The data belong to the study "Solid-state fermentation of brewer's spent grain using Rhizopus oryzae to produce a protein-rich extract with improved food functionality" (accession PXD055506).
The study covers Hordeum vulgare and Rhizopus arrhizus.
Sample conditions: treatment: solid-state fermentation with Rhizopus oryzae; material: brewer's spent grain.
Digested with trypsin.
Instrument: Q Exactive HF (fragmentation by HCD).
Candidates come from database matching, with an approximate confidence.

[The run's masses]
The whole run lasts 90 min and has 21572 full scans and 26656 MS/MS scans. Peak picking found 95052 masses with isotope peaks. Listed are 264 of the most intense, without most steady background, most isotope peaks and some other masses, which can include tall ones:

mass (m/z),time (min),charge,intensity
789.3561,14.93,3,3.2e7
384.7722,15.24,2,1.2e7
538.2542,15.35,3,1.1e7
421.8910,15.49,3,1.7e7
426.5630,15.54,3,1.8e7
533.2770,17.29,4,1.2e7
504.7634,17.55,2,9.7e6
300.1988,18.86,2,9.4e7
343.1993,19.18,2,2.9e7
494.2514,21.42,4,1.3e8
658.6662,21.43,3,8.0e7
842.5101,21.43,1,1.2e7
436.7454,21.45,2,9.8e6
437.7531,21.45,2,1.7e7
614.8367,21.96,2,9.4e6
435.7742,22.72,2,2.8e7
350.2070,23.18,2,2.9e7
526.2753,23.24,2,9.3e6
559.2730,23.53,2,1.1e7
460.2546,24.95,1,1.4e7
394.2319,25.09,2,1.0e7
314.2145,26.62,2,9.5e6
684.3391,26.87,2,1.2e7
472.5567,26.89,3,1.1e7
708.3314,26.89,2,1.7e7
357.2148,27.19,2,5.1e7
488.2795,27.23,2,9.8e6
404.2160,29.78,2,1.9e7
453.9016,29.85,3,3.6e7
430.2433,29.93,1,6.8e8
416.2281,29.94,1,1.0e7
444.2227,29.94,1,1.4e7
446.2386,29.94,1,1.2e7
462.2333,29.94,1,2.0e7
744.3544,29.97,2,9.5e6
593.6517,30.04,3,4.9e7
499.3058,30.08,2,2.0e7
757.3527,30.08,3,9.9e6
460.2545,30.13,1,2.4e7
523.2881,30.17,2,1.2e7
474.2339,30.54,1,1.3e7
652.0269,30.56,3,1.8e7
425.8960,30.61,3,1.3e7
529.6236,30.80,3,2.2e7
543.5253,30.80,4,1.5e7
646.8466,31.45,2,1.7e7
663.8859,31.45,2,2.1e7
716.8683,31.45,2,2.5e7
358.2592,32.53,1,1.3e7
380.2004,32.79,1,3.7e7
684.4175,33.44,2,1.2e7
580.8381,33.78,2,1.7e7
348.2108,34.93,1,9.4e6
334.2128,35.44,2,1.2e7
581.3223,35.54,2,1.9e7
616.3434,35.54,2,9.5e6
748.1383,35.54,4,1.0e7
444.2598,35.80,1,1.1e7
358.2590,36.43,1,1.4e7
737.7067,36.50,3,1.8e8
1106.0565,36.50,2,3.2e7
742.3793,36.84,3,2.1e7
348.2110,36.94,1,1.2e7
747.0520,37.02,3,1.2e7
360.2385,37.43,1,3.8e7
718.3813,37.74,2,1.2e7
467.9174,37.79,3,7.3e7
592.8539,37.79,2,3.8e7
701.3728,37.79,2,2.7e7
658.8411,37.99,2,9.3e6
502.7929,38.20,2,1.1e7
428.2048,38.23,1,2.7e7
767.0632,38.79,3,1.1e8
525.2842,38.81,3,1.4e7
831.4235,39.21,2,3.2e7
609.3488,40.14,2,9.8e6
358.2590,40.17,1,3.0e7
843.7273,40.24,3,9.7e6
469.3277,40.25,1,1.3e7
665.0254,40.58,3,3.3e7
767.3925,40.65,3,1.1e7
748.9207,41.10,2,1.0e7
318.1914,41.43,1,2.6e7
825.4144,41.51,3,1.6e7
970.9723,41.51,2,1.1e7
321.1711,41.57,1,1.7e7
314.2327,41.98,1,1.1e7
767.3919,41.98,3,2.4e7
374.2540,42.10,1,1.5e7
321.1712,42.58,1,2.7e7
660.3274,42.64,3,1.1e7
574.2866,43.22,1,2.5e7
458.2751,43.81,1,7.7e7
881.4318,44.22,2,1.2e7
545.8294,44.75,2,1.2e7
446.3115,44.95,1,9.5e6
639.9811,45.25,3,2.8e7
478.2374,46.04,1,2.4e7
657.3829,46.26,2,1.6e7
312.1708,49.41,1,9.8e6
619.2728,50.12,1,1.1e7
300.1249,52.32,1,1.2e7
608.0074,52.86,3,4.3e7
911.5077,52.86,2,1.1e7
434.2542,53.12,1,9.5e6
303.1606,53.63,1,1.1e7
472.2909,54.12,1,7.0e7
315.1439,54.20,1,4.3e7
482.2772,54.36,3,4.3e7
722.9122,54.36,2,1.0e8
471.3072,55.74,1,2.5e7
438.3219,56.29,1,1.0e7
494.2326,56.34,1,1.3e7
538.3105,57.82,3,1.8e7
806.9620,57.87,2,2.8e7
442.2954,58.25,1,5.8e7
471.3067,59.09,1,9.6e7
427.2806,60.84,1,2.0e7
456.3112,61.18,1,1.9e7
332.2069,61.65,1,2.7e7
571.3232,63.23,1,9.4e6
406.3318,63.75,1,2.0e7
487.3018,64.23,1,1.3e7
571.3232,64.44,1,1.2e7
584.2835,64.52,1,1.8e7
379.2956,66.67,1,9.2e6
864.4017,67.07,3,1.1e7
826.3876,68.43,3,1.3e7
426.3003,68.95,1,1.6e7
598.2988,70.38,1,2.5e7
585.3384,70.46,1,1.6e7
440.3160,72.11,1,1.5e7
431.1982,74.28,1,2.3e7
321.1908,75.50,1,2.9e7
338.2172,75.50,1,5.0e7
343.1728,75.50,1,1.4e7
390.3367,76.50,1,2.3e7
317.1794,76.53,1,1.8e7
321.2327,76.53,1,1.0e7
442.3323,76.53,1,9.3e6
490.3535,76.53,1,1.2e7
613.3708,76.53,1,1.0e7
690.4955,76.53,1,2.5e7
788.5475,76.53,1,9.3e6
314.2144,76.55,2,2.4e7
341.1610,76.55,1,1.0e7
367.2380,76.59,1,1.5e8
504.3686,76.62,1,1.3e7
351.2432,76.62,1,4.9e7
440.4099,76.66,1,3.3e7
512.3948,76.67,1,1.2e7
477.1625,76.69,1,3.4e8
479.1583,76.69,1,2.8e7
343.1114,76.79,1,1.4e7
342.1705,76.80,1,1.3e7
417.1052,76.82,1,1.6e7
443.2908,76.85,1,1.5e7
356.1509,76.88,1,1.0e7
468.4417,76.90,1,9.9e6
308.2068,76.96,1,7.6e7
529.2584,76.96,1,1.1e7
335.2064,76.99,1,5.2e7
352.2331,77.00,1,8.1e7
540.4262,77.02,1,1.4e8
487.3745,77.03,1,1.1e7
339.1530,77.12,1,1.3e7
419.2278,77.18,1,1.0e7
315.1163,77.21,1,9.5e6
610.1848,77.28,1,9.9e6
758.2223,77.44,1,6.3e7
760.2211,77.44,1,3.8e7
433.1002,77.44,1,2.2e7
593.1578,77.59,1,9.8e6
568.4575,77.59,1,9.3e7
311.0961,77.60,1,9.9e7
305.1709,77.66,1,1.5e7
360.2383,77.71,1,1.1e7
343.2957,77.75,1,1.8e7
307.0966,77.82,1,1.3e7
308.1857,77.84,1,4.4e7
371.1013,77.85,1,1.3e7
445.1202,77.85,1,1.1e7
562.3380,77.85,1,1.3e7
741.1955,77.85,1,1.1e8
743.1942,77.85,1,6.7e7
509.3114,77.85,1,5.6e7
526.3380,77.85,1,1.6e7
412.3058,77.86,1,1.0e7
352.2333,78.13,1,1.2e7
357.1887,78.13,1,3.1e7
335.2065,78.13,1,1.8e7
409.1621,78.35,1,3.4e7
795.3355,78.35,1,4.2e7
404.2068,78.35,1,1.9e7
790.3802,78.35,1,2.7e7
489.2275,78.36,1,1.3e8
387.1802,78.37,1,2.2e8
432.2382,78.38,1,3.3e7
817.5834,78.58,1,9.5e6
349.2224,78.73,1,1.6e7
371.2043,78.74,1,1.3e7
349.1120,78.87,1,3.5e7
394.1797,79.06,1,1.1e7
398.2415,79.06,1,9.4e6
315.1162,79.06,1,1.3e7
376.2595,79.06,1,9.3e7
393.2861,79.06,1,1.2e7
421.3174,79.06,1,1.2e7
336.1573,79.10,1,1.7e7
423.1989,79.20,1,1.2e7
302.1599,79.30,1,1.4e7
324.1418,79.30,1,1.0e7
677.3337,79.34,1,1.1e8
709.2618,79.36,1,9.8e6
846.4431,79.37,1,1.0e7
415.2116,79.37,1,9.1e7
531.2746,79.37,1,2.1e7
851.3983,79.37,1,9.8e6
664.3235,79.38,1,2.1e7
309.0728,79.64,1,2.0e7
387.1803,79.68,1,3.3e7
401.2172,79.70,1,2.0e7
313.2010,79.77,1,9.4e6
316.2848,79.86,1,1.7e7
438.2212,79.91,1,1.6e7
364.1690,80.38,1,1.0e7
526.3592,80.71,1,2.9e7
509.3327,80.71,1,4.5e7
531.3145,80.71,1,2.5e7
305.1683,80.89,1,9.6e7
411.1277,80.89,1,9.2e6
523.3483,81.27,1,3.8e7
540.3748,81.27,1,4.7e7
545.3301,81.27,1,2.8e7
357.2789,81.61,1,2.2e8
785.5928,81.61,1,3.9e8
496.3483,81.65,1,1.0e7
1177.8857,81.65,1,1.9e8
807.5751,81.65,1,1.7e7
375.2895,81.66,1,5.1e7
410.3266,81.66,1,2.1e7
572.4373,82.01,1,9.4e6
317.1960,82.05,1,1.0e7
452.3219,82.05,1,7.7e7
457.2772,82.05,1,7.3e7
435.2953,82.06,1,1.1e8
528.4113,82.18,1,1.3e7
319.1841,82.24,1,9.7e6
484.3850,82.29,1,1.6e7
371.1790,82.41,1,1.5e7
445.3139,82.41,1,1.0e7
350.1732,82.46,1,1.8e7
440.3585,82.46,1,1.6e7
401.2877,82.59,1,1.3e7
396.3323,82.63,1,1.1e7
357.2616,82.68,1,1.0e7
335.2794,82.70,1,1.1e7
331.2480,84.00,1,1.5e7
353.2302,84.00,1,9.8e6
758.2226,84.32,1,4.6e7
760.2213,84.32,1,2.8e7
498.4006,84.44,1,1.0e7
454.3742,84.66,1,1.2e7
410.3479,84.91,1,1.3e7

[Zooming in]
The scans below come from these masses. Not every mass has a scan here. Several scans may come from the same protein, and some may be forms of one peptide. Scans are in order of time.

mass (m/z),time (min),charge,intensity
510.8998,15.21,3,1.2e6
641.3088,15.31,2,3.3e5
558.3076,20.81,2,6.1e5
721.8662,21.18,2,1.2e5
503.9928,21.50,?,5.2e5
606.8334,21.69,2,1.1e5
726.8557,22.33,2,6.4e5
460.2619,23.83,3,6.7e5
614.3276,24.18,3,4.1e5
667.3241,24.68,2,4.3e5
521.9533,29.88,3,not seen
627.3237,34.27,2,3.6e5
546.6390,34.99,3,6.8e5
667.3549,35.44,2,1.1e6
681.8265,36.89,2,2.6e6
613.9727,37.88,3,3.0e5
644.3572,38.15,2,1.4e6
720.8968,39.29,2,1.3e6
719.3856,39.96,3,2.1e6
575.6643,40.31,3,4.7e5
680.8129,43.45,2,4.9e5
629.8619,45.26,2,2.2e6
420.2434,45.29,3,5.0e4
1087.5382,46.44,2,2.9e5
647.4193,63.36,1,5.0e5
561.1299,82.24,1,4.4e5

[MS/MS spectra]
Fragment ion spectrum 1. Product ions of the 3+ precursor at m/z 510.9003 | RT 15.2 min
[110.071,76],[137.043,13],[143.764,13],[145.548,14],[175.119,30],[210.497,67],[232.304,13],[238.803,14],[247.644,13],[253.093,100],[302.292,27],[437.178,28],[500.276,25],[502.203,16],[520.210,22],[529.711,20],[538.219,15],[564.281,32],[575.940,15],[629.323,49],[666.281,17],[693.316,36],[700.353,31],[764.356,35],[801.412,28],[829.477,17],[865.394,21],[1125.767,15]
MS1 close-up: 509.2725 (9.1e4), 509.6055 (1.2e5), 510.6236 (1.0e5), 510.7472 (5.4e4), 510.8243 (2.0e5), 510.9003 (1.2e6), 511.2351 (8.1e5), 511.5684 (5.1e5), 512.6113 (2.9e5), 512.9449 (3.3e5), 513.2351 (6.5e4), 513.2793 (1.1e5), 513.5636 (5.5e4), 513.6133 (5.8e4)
Fragment assignments:
y1 +R	175.12
y4 +EM[Oxidation]I	564.28
y5 +E	693.32
y6 +A	764.36
y7 +T	865.39
b2 +HD	253.09
b4 +PS	437.18
b5 +T	538.22
b6 +Q	666.28
y5-CH4SO	629.32
y7-CH4SO	801.41
b5-H2O	520.21
Imm-H	110.07
Leading candidate: HDPSTQTAEEM[Oxidation]IR [99%]
Protein: Trehalose synthase (G6F51_009817, A0A9P6Y3L1)

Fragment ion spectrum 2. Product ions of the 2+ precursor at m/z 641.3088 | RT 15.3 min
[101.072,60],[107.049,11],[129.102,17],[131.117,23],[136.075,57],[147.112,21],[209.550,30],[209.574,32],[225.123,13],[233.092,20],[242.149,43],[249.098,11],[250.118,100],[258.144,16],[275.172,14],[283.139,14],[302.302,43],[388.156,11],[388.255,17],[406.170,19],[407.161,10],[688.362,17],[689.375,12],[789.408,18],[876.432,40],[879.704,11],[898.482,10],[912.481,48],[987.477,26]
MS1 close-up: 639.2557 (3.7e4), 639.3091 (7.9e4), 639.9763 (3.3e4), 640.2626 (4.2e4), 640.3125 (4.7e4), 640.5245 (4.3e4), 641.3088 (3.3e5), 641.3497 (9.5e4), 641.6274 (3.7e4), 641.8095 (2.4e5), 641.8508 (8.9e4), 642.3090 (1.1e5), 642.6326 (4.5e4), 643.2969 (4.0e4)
Fragment assignments:
y1 +K	147.11
y2 +Q	275.17
y3 +I	388.26
y6 +AND	688.36
y7 +T	789.41
y8 +S	876.43
b3 +NYQ	406.17
y1-H2O	129.10
y2-NH3	258.14
y9-NH3	987.48
b3-H2O	388.16
a2	250.12
internal IQ	242.15
Imm-Q	101.07
Imm-Y	136.08
Leading candidate: NYQSTANDIQK [99%]
Protein: glucan 1,4-alpha-glucosidase (G6F51_001628, A0A9P7CGI6)

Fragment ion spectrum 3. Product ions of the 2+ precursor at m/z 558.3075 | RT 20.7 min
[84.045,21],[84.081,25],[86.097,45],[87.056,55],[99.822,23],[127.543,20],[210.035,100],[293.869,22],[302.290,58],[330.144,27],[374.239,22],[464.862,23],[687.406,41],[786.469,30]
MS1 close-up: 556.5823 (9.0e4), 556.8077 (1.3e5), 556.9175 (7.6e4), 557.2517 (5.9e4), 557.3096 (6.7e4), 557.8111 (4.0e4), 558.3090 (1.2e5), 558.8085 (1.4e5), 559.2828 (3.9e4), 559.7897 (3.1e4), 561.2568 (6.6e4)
Fragment assignments:
y4	374.24
y7 +ALE	687.41
y8 +V	786.47
b4	330.14
Imm-E-H2O	84.05
Imm-K-NH3	84.08
Imm-L/I	86.10
Imm-N	87.06
Leading candidate: GSNAVALEVGAK [90%]
Protein: Voltage-dependent ion-selective channel (G6F51_001387, A0A9P6YMW9)

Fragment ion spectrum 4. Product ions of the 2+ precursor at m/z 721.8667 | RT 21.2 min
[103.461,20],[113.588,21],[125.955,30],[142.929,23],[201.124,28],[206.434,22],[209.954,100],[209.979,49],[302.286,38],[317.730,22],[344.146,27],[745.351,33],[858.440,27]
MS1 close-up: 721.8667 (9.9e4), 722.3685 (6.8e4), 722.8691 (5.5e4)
Fragment assignments:
y6	745.35
y7 +I	858.44
b3 +VED	344.15
a2	201.12
Leading candidate: VEDIQIEQNAQR [90%]
Protein: GOLD domain-containing protein (G6F51_000331, A0A9P6X3U7)

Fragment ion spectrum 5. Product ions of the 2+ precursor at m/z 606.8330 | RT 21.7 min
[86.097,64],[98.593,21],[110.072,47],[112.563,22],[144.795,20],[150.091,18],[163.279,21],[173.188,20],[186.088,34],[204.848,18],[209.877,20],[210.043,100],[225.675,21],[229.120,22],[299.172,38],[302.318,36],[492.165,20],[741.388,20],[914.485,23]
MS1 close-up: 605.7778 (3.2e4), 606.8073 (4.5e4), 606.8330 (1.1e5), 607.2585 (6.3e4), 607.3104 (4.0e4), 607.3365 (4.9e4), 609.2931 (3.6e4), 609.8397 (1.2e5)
Fragment assignments:
y10	914.49
b2 +NA	186.09
b3 +I	299.17
Imm-L/I	86.10
Leading candidate: NAIIVSPDAGGAK [60%]
Protein: ribose-phosphate diphosphokinase (G6F51_003248, A0A9P6YJ96), if the peptide is right

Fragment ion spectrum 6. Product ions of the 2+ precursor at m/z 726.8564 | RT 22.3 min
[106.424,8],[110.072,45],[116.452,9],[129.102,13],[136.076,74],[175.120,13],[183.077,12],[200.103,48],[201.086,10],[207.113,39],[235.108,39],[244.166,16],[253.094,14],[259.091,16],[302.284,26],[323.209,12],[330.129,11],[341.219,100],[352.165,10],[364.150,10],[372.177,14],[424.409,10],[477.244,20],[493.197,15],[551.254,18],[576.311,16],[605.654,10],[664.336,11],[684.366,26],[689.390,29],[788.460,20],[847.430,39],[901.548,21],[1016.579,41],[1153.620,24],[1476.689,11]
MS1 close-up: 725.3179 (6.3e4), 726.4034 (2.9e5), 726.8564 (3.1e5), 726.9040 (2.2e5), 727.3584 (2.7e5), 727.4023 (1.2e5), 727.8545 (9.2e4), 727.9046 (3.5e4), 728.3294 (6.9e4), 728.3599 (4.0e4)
Fragment assignments:
y2 +PK	244.17
y3 +P	341.22
y6 +SQQ	684.37
y7 +Y	847.43
b2 +YA	235.11
b3 +E	364.15
b4 +E	493.20
y1-H2O	129.10
y3-H2O	323.21
a2	207.11
internal AE-H2O	183.08
internal AE	201.09
internal EE	259.09
internal AEE	330.13
internal EEI	372.18
Imm-Y	136.08
Leading candidate: YAEEIYSQQPPK [99%]
Protein: Multifunctional fusion protein (G6F51_010057, A0A9P6Y2N9)

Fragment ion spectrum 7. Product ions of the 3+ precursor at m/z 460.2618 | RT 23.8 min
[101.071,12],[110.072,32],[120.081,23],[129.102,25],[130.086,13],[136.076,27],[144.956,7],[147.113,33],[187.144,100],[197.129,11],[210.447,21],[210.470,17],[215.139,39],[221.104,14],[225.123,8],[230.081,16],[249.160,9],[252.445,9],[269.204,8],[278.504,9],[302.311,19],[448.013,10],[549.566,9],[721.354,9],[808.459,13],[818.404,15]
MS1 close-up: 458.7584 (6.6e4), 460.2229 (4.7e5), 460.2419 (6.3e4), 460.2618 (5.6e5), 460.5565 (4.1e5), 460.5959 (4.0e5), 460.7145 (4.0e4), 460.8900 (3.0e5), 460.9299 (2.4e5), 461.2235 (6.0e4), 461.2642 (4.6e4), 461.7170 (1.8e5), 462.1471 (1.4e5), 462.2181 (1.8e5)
Fragment assignments: nothing assigned
Leading candidate: no confident match

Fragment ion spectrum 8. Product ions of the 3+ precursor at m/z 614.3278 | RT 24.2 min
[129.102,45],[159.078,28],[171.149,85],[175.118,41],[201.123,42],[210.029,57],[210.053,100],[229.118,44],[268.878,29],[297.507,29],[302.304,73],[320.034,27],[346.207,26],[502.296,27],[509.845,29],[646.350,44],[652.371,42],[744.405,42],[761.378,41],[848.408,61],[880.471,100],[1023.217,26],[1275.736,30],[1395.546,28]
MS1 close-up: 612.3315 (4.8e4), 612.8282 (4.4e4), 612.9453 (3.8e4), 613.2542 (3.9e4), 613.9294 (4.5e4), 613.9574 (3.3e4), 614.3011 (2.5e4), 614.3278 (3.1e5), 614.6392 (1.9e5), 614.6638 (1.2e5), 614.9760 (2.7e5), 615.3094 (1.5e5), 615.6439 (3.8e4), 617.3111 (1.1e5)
Fragment assignments:
y3 +QAK	346.21
y6 +SNV	646.35
y7 +D	761.38
y8 +S	848.41
b6	652.37
b8 +LD	880.47
y1-H2O	129.10
y2-NH3	201.12
Leading candidate: KPTEPVLDISDSNVQAK [90%]
Protein: Peptidase M24 domain-containing protein (G6F51_004870, A0A9P6YEN5)

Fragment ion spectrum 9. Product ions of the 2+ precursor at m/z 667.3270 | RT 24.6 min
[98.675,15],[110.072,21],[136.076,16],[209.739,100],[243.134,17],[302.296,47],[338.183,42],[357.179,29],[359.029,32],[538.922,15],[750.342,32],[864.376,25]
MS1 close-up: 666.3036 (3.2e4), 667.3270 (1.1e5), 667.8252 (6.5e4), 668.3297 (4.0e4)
Fragment assignments:
y2 +YR	338.18
y6	750.34
y7 +N	864.38
b2 +LE	243.13
b3 +N	357.18
Imm-Y	136.08
Leading candidate: LENINPEADYR [99%]
Protein: Intradiol ring-cleavage dioxygenases domain-containing protein (G6F64_008648, A0A9P6X4F9)

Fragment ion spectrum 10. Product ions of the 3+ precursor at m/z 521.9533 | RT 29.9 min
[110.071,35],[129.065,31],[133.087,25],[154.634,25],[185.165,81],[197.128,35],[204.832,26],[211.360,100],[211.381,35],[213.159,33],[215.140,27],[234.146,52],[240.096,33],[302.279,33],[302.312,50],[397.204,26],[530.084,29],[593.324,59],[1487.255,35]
Fragment assignments:
y2 +SK	234.15
y3 +Y	397.20
y5 +PV	593.32
b2 +VL	213.16
a2	185.17
Leading candidate: VLEQLTGQTPVYSK isolated at M+1 [85%]
Protein: 40S ribosomal protein S8 (G6F64_008463, A0A9P7BQ98)

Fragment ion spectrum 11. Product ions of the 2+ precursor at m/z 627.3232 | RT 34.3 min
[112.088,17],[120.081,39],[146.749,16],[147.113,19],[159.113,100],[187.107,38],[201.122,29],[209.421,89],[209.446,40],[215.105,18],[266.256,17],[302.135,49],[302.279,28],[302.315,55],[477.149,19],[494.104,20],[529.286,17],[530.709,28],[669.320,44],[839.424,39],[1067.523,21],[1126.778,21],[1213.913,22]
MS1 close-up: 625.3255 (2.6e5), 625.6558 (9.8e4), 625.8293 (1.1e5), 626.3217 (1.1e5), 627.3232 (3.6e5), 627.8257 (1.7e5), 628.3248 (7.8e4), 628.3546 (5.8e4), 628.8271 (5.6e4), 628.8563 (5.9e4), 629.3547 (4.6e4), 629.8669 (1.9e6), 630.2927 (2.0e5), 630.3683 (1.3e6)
Fragment assignments:
y1 +K	147.11
y7	669.32
y9 +GI	839.42
b2 +SV	187.11
b3 +D	302.14
a2	159.11
internal IS	201.12
Imm-F	120.08
Leading candidate: SVDLGISGFSSGK [90%]
Protein: enoyl-[acyl-carrier-protein] reductase (G6F51_010389, A0A9P7C6D8)

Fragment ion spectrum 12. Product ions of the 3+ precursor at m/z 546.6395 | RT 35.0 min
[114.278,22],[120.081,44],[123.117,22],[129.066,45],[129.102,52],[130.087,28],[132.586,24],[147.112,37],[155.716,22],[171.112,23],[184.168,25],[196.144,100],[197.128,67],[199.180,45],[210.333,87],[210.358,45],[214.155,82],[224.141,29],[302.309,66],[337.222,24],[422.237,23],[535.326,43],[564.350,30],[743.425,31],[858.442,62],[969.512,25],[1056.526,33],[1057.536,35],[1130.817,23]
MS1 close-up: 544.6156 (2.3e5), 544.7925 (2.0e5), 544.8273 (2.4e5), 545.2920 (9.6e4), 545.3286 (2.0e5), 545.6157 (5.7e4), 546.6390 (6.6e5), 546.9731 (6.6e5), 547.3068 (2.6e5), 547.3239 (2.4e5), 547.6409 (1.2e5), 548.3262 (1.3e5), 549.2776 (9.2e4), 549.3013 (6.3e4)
Fragment assignments:
y1 +K	147.11
y4 +AGF	422.24
y5 +L	535.33
y7 +AH	743.43
y8 +D	858.44
y10 +PT	1056.53
y1-H2O	129.10
y1-NH3	130.09
b2-H2O	224.14
b3-H2O	337.22
b5-H2O	564.35
a2	214.16
Imm-F	120.08
y10+i	1057.54
Leading candidate: QIILNPTDAHLAGFK [90%]
Protein: Peptidase M24 domain-containing protein (G6F51_004870, A0A9P6YEN5)

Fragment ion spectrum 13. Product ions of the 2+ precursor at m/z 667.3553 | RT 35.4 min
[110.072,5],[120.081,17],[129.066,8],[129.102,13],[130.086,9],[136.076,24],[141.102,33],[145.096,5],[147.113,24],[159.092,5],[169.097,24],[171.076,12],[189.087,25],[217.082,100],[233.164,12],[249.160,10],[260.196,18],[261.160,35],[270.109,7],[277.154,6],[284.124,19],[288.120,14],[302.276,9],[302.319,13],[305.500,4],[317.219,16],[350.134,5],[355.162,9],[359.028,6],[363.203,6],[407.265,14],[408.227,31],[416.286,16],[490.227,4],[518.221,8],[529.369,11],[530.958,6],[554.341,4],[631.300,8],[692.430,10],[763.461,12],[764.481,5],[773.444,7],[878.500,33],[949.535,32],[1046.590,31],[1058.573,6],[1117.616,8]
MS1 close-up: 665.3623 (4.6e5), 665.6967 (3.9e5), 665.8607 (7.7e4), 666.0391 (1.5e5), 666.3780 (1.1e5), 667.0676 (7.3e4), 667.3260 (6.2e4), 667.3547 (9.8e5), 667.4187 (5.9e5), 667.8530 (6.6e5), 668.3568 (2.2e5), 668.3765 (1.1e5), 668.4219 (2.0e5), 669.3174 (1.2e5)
Fragment assignments:
y1 +K	147.11
y2 +L	260.20
y3 +G	317.22
y4 +V	416.29
y5 +I	529.37
y6 +Y	692.43
y8 +DA	878.50
y9 +A	949.54
y10 +P	1046.59
y11 +A	1117.62
b2 +TD	217.08
b3 +A	288.12
y1-H2O	129.10
y1-NH3	130.09
b3-H2O	270.11
a2	189.09
internal AP-CO	141.10
internal AP	169.10
internal YI-CO	249.16
internal YI	277.15
internal DAP	284.12
internal DAY	350.13
internal DAPA	355.16
internal PADAY	518.22
Imm-Y	136.08
Leading candidate: TDAPADAYIVGLK [99%]
Protein: Saccharopine dehydrogenase [NAD(+), L-lysine-forming] (G6F51_004428, A0A9P6YGR8)

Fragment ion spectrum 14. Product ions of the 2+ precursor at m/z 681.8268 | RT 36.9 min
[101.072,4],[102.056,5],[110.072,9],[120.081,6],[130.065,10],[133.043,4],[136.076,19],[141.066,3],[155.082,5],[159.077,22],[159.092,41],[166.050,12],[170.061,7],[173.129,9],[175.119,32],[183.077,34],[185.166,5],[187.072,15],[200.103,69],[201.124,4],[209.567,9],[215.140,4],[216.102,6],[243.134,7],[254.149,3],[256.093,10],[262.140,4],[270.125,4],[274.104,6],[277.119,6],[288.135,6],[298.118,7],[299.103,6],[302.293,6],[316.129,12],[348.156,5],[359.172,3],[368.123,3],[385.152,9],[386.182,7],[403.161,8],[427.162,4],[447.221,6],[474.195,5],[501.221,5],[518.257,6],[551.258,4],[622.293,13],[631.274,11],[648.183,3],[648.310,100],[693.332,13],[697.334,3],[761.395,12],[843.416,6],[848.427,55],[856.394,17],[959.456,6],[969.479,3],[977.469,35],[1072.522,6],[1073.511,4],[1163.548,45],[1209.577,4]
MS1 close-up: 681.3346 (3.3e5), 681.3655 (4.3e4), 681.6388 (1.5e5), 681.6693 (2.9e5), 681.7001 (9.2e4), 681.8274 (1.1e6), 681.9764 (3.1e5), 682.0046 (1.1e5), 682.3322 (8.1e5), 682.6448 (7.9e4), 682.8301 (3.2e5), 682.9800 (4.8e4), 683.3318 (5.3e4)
Fragment assignments:
y1 +R	175.12
y4 +FND	551.26
y5 +P	648.31
y6 +L	761.40
y7 +S	848.43
y8 +E	977.47
y9 +W	1163.55
b2 +AQ	200.10
b3 +W	386.18
b8	959.46
b9 +N	1073.51
b2-NH3	183.08
b6-H2O	697.33
internal SL-CO	173.13
internal SL	201.12
internal WE-CO	288.14
internal WE-H2O	298.12
internal WE	316.13
internal PFN	359.17
internal WES-H2O	385.15
internal WES	403.16
internal PFND	474.20
Imm-Q	101.07
Imm-E	102.06
Imm-F	120.08
Imm-W	159.09
Leading candidate: AQWESLPFNDR [99%]
Protein: Multifunctional fusion protein (G6F51_010057, A0A9P6Y2N9)

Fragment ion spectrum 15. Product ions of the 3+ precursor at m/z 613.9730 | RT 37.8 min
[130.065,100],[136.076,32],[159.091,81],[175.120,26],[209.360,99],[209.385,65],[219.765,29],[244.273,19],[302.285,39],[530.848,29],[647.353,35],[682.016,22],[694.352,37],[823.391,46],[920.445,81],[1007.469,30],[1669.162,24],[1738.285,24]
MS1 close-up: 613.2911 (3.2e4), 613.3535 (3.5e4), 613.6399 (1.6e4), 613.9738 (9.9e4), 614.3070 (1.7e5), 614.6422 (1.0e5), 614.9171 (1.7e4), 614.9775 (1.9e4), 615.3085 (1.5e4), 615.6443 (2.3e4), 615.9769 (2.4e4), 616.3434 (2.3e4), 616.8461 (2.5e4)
Fragment assignments:
y1 +R	175.12
y5	694.35
y6 +E	823.39
y8 +SP	1007.47
b5	647.35
b7 +WS	920.45
Imm-Y	136.08
Imm-W	159.09
Leading candidate: RLETFWSPEENYIR [90%]
Protein: glucan 1,4-alpha-glucosidase (G6F51_001628, A0A9P7CGI6)

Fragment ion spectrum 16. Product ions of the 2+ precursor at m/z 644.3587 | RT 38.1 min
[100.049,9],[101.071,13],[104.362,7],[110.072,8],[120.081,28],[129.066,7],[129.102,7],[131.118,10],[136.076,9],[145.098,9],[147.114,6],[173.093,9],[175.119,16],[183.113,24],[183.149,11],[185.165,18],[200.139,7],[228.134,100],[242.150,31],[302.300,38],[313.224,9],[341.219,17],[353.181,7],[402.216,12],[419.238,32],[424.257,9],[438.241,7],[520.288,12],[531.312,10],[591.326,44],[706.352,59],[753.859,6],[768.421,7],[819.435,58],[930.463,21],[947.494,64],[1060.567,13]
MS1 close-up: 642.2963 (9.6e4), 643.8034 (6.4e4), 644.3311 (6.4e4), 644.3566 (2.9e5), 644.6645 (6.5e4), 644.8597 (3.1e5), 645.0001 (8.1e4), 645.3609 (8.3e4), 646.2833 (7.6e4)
Fragment assignments:
y1 +R	175.12
y3 +PF	419.24
y4 +T	520.29
y5 +A	591.33
y6 +D	706.35
y7 +I	819.44
y8 +Q	947.49
b2 +GA	129.07
b3 +V	228.13
b4 +I	341.22
b8	768.42
y3-NH3	402.22
y8-NH3	930.46
a2	101.07
a3	200.14
a4	313.22
internal AT-CO	145.10
internal AT	173.09
internal IQ	242.15
Imm-F	120.08
Leading candidate: GAVIQIDATPFR [99%]
Protein: 40S ribosomal protein S8 (G6F64_008463, A0A9P7BQ98)

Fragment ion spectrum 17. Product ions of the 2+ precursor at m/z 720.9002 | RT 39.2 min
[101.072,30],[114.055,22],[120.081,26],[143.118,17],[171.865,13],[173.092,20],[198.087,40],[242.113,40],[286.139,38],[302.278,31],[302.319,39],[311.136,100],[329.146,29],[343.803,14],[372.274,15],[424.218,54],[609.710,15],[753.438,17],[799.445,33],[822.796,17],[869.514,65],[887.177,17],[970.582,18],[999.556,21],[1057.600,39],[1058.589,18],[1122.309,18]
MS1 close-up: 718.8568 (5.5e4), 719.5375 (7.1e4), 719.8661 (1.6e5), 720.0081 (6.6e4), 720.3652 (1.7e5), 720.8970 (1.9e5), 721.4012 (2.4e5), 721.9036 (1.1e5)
Fragment assignments:
y7	799.45
y9 +VT	999.56
b1 +[Acetyl]-A	114.06
b2 +Q	242.11
b3 +S	329.15
b3-H2O	311.14
b4-H2O	424.22
internal TPS	286.14
Imm-Q	101.07
Imm-F	120.08
Leading candidate: [Acetyl]-AQSLVTPSLAHFK [90%]
Protein: Multifunctional fusion protein (G6F51_010057, A0A9P6Y2N9)

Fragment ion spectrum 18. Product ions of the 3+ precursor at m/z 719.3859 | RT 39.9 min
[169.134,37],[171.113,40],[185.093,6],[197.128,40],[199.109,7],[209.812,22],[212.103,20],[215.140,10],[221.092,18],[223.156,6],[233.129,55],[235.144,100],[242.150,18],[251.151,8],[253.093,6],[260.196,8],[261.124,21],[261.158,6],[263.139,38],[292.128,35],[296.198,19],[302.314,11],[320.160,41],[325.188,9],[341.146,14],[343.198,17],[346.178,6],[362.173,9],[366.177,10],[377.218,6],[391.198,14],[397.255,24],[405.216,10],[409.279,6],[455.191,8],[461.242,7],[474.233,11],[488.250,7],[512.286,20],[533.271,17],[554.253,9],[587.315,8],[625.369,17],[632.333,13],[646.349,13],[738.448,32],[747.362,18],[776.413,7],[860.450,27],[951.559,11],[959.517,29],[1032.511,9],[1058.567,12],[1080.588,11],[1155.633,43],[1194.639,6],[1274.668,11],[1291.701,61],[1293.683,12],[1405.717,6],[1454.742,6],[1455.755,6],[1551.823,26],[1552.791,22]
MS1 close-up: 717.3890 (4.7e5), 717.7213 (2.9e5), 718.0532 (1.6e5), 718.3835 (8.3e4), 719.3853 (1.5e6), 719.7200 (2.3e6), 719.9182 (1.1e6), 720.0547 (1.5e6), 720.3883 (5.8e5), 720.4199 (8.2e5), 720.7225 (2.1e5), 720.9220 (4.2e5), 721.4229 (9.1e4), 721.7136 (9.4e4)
Fragment assignments:
y2 +IK	260.20
y3 +H	397.26
y4 +D	512.29
y5 +I	625.37
y6 +L	738.45
y8 +NV	951.56
y9 +E	1080.59
y10 +N	1194.64
y11 +P	1291.70
y11²⁺	646.35
y12 +Y	1454.74
y13 +P	1551.82
y13²⁺	776.41
b2 +VY	263.14
b3 +G	320.16
b4 +A	391.20
y11-NH3	1274.67
b6-H2O	587.32
a2	235.14
internal GAL	242.15
internal YGA	292.13
internal PNE	341.15
internal GALT	343.20
internal TPY	362.17
internal IDH	366.18
internal YGAL	405.22
internal PNEN	455.19
internal PNENV	554.25
y12+i	1455.76
Leading candidate: VYGALTPYPNENVLIDHIK [99%]
Protein: Saccharopine dehydrogenase [NAD(+), L-lysine-forming] (G6F51_004428, A0A9P6YGR8)

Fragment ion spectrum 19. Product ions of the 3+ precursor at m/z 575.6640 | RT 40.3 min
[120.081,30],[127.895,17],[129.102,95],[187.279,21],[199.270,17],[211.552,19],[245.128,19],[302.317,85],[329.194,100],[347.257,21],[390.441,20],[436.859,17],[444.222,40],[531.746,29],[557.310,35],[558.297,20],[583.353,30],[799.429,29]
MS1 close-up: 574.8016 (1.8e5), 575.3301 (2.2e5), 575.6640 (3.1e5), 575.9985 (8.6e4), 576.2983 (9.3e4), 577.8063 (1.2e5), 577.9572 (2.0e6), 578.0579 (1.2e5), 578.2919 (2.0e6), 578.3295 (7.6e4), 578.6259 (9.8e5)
Fragment assignments:
y3 +GPR	329.19
y4 +D	444.22
y5 +I	557.31
y7 +EL	799.43
b5	583.35
internal PF	245.13
Imm-F	120.08
Leading candidate: KIPPFITQELIDGPR isolated at M+1 [90%]
Protein: Saccharopine dehydrogenase [NAD(+), L-lysine-forming] (G6F51_004428, A0A9P6YGR8)

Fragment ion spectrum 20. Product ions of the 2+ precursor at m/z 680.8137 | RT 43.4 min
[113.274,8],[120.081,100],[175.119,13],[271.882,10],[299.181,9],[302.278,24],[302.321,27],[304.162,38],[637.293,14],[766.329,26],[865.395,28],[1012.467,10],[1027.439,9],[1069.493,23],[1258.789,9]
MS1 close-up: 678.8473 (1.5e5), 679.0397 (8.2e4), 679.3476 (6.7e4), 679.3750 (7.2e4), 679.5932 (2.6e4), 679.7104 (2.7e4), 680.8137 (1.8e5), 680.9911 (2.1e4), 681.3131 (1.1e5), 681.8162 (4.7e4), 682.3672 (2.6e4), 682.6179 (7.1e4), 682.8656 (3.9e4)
Fragment assignments:
y1 +R	175.12
y2 +E	304.16
y5 +FAD	637.29
y6 +E	766.33
y7 +V	865.40
y8 +F	1012.47
y9 +G	1069.49
Imm-F	120.08
Leading candidate: SGFGFVEFADER [99%]
Protein: RRM domain-containing protein (G6F64_005843, A0A9P6X9V2)

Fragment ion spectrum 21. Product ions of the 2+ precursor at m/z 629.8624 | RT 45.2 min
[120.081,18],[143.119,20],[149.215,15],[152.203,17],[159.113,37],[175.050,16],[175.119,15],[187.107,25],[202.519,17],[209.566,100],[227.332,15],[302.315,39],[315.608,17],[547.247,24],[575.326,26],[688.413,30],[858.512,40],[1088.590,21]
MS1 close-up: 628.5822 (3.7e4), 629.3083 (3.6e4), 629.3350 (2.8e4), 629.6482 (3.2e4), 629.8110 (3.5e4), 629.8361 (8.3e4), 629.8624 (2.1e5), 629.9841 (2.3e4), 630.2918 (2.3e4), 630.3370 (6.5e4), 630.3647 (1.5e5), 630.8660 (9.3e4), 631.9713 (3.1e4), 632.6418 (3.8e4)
Fragment assignments:
y1 +R	175.12
y4 +WLT	575.33
y5 +L	688.41
y7 +GL	858.51
y9 +TE	1088.59
a2	143.12
Leading candidate: VATEGLLWLTR [95%]
Protein: Glycolipid transfer protein domain-containing protein (G6F51_002249, A0A9P6YKF6)

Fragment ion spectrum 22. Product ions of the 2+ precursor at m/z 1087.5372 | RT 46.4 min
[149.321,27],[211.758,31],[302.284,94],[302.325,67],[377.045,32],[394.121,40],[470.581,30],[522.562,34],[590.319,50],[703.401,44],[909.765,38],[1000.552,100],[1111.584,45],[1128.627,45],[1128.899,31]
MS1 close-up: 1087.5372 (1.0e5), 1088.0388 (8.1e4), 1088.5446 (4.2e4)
Fragment assignments:
y5	590.32
y6 +I	703.40
y9 +PTV	1000.55
y10 +Q	1128.63
b3 +YDD	394.12
y10-NH3	1111.58
Leading candidate: YDDSVGYFVQPTVIVTQDK [90%]
Protein: Multifunctional fusion protein (G6F51_010057, A0A9P6Y2N9)

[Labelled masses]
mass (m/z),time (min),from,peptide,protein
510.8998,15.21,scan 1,HDPSTQTAEEM[Oxidation]IR,Trehalose synthase (A0A9P6Y3L1)
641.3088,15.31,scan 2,NYQSTANDIQK,"glucan 1,4-alpha-glucosidase (A0A9P7CGI6)"
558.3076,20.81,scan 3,GSNAVALEVGAK,Voltage-dependent ion-selective channel (A0A9P6YMW9)
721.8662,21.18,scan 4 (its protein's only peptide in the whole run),VEDIQIEQNAQR,GOLD domain-containing protein (A0A9P6X3U7) (rests on one peptide)
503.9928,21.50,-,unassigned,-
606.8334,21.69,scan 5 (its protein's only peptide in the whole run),NAIIVSPDAGGAK (uncertain),"ribose-phosphate diphosphokinase (A0A9P6YJ96), if the peptide is right (rests on one peptide)"
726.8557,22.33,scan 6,YAEEIYSQQPPK,Multifunctional fusion protein (A0A9P6Y2N9)
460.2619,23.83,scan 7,unassigned,-
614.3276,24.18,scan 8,KPTEPVLDISDSNVQAK,Peptidase M24 domain-containing protein (A0A9P6YEN5)
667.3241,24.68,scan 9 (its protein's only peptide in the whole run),LENINPEADYR,Intradiol ring-cleavage dioxygenases domain-containing protein (A0A9P6X4F9) (rests on one peptide)
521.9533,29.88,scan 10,VLEQLTGQTPVYSK isolated at M+1,40S ribosomal protein S8 (A0A9P7BQ98)
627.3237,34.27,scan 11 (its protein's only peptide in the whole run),SVDLGISGFSSGK,enoyl-[acyl-carrier-protein] reductase (A0A9P7C6D8) (rests on one peptide)
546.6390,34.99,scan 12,QIILNPTDAHLAGFK,Peptidase M24 domain-containing protein (A0A9P6YEN5)
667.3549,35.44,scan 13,TDAPADAYIVGLK,"Saccharopine dehydrogenase [NAD(+), L-lysine-forming] (A0A9P6YGR8)"
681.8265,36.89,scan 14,AQWESLPFNDR,Multifunctional fusion protein (A0A9P6Y2N9)
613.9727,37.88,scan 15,RLETFWSPEENYIR,"glucan 1,4-alpha-glucosidase (A0A9P7CGI6)"
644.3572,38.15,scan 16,GAVIQIDATPFR,40S ribosomal protein S8 (A0A9P7BQ98)
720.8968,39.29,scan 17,[Acetyl]-AQSLVTPSLAHFK,Multifunctional fusion protein (A0A9P6Y2N9)
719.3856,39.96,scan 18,VYGALTPYPNENVLIDHIK,"Saccharopine dehydrogenase [NAD(+), L-lysine-forming] (A0A9P6YGR8)"
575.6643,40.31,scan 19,KIPPFITQELIDGPR isolated at M+1,"Saccharopine dehydrogenase [NAD(+), L-lysine-forming] (A0A9P6YGR8)"
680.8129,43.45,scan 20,SGFGFVEFADER,RRM domain-containing protein (A0A9P6X9V2)
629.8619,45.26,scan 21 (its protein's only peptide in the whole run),VATEGLLWLTR,Glycolipid transfer protein domain-containing protein (A0A9P6YKF6) (rests on one peptide)
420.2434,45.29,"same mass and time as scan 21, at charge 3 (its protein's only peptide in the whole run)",VATEGLLWLTR,Glycolipid transfer protein domain-containing protein (A0A9P6YKF6) (rests on one peptide)
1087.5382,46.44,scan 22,YDDSVGYFVQPTVIVTQDK,Multifunctional fusion protein (A0A9P6Y2N9)
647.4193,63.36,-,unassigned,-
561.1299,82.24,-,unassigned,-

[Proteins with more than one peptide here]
- Scans 2 and 15: 2 peptides of glucan 1,4-alpha-glucosidase (G6F51_001628, A0A9P7CGI6). These scans cover residues 181-205 of its 416 residues.
- Scans 6, 14, 17 and 22: 4 peptides of Multifunctional fusion protein (G6F51_010057, A0A9P6Y2N9). These scans cover residues 2-14, 101-111, 163-174 and 411-429 of its 554 residues.
- Scans 8 and 12: 2 peptides of Peptidase M24 domain-containing protein (G6F51_004870, A0A9P6YEN5). These scans cover residues 9-25 and 207-221 of its 376 residues.
- Scans 10 and 16: 2 peptides of 40S ribosomal protein S8 (G6F64_008463, A0A9P7BQ98). These scans cover residues 99-110 and 237-250 of its 376 residues.
- Scans 13, 18 and 19: 3 peptides of Saccharopine dehydrogenase [NAD(+), L-lysine-forming] (G6F51_004428, A0A9P6YGR8). These scans cover residues 66-78, 162-180 and 256-270 of its 370 residues.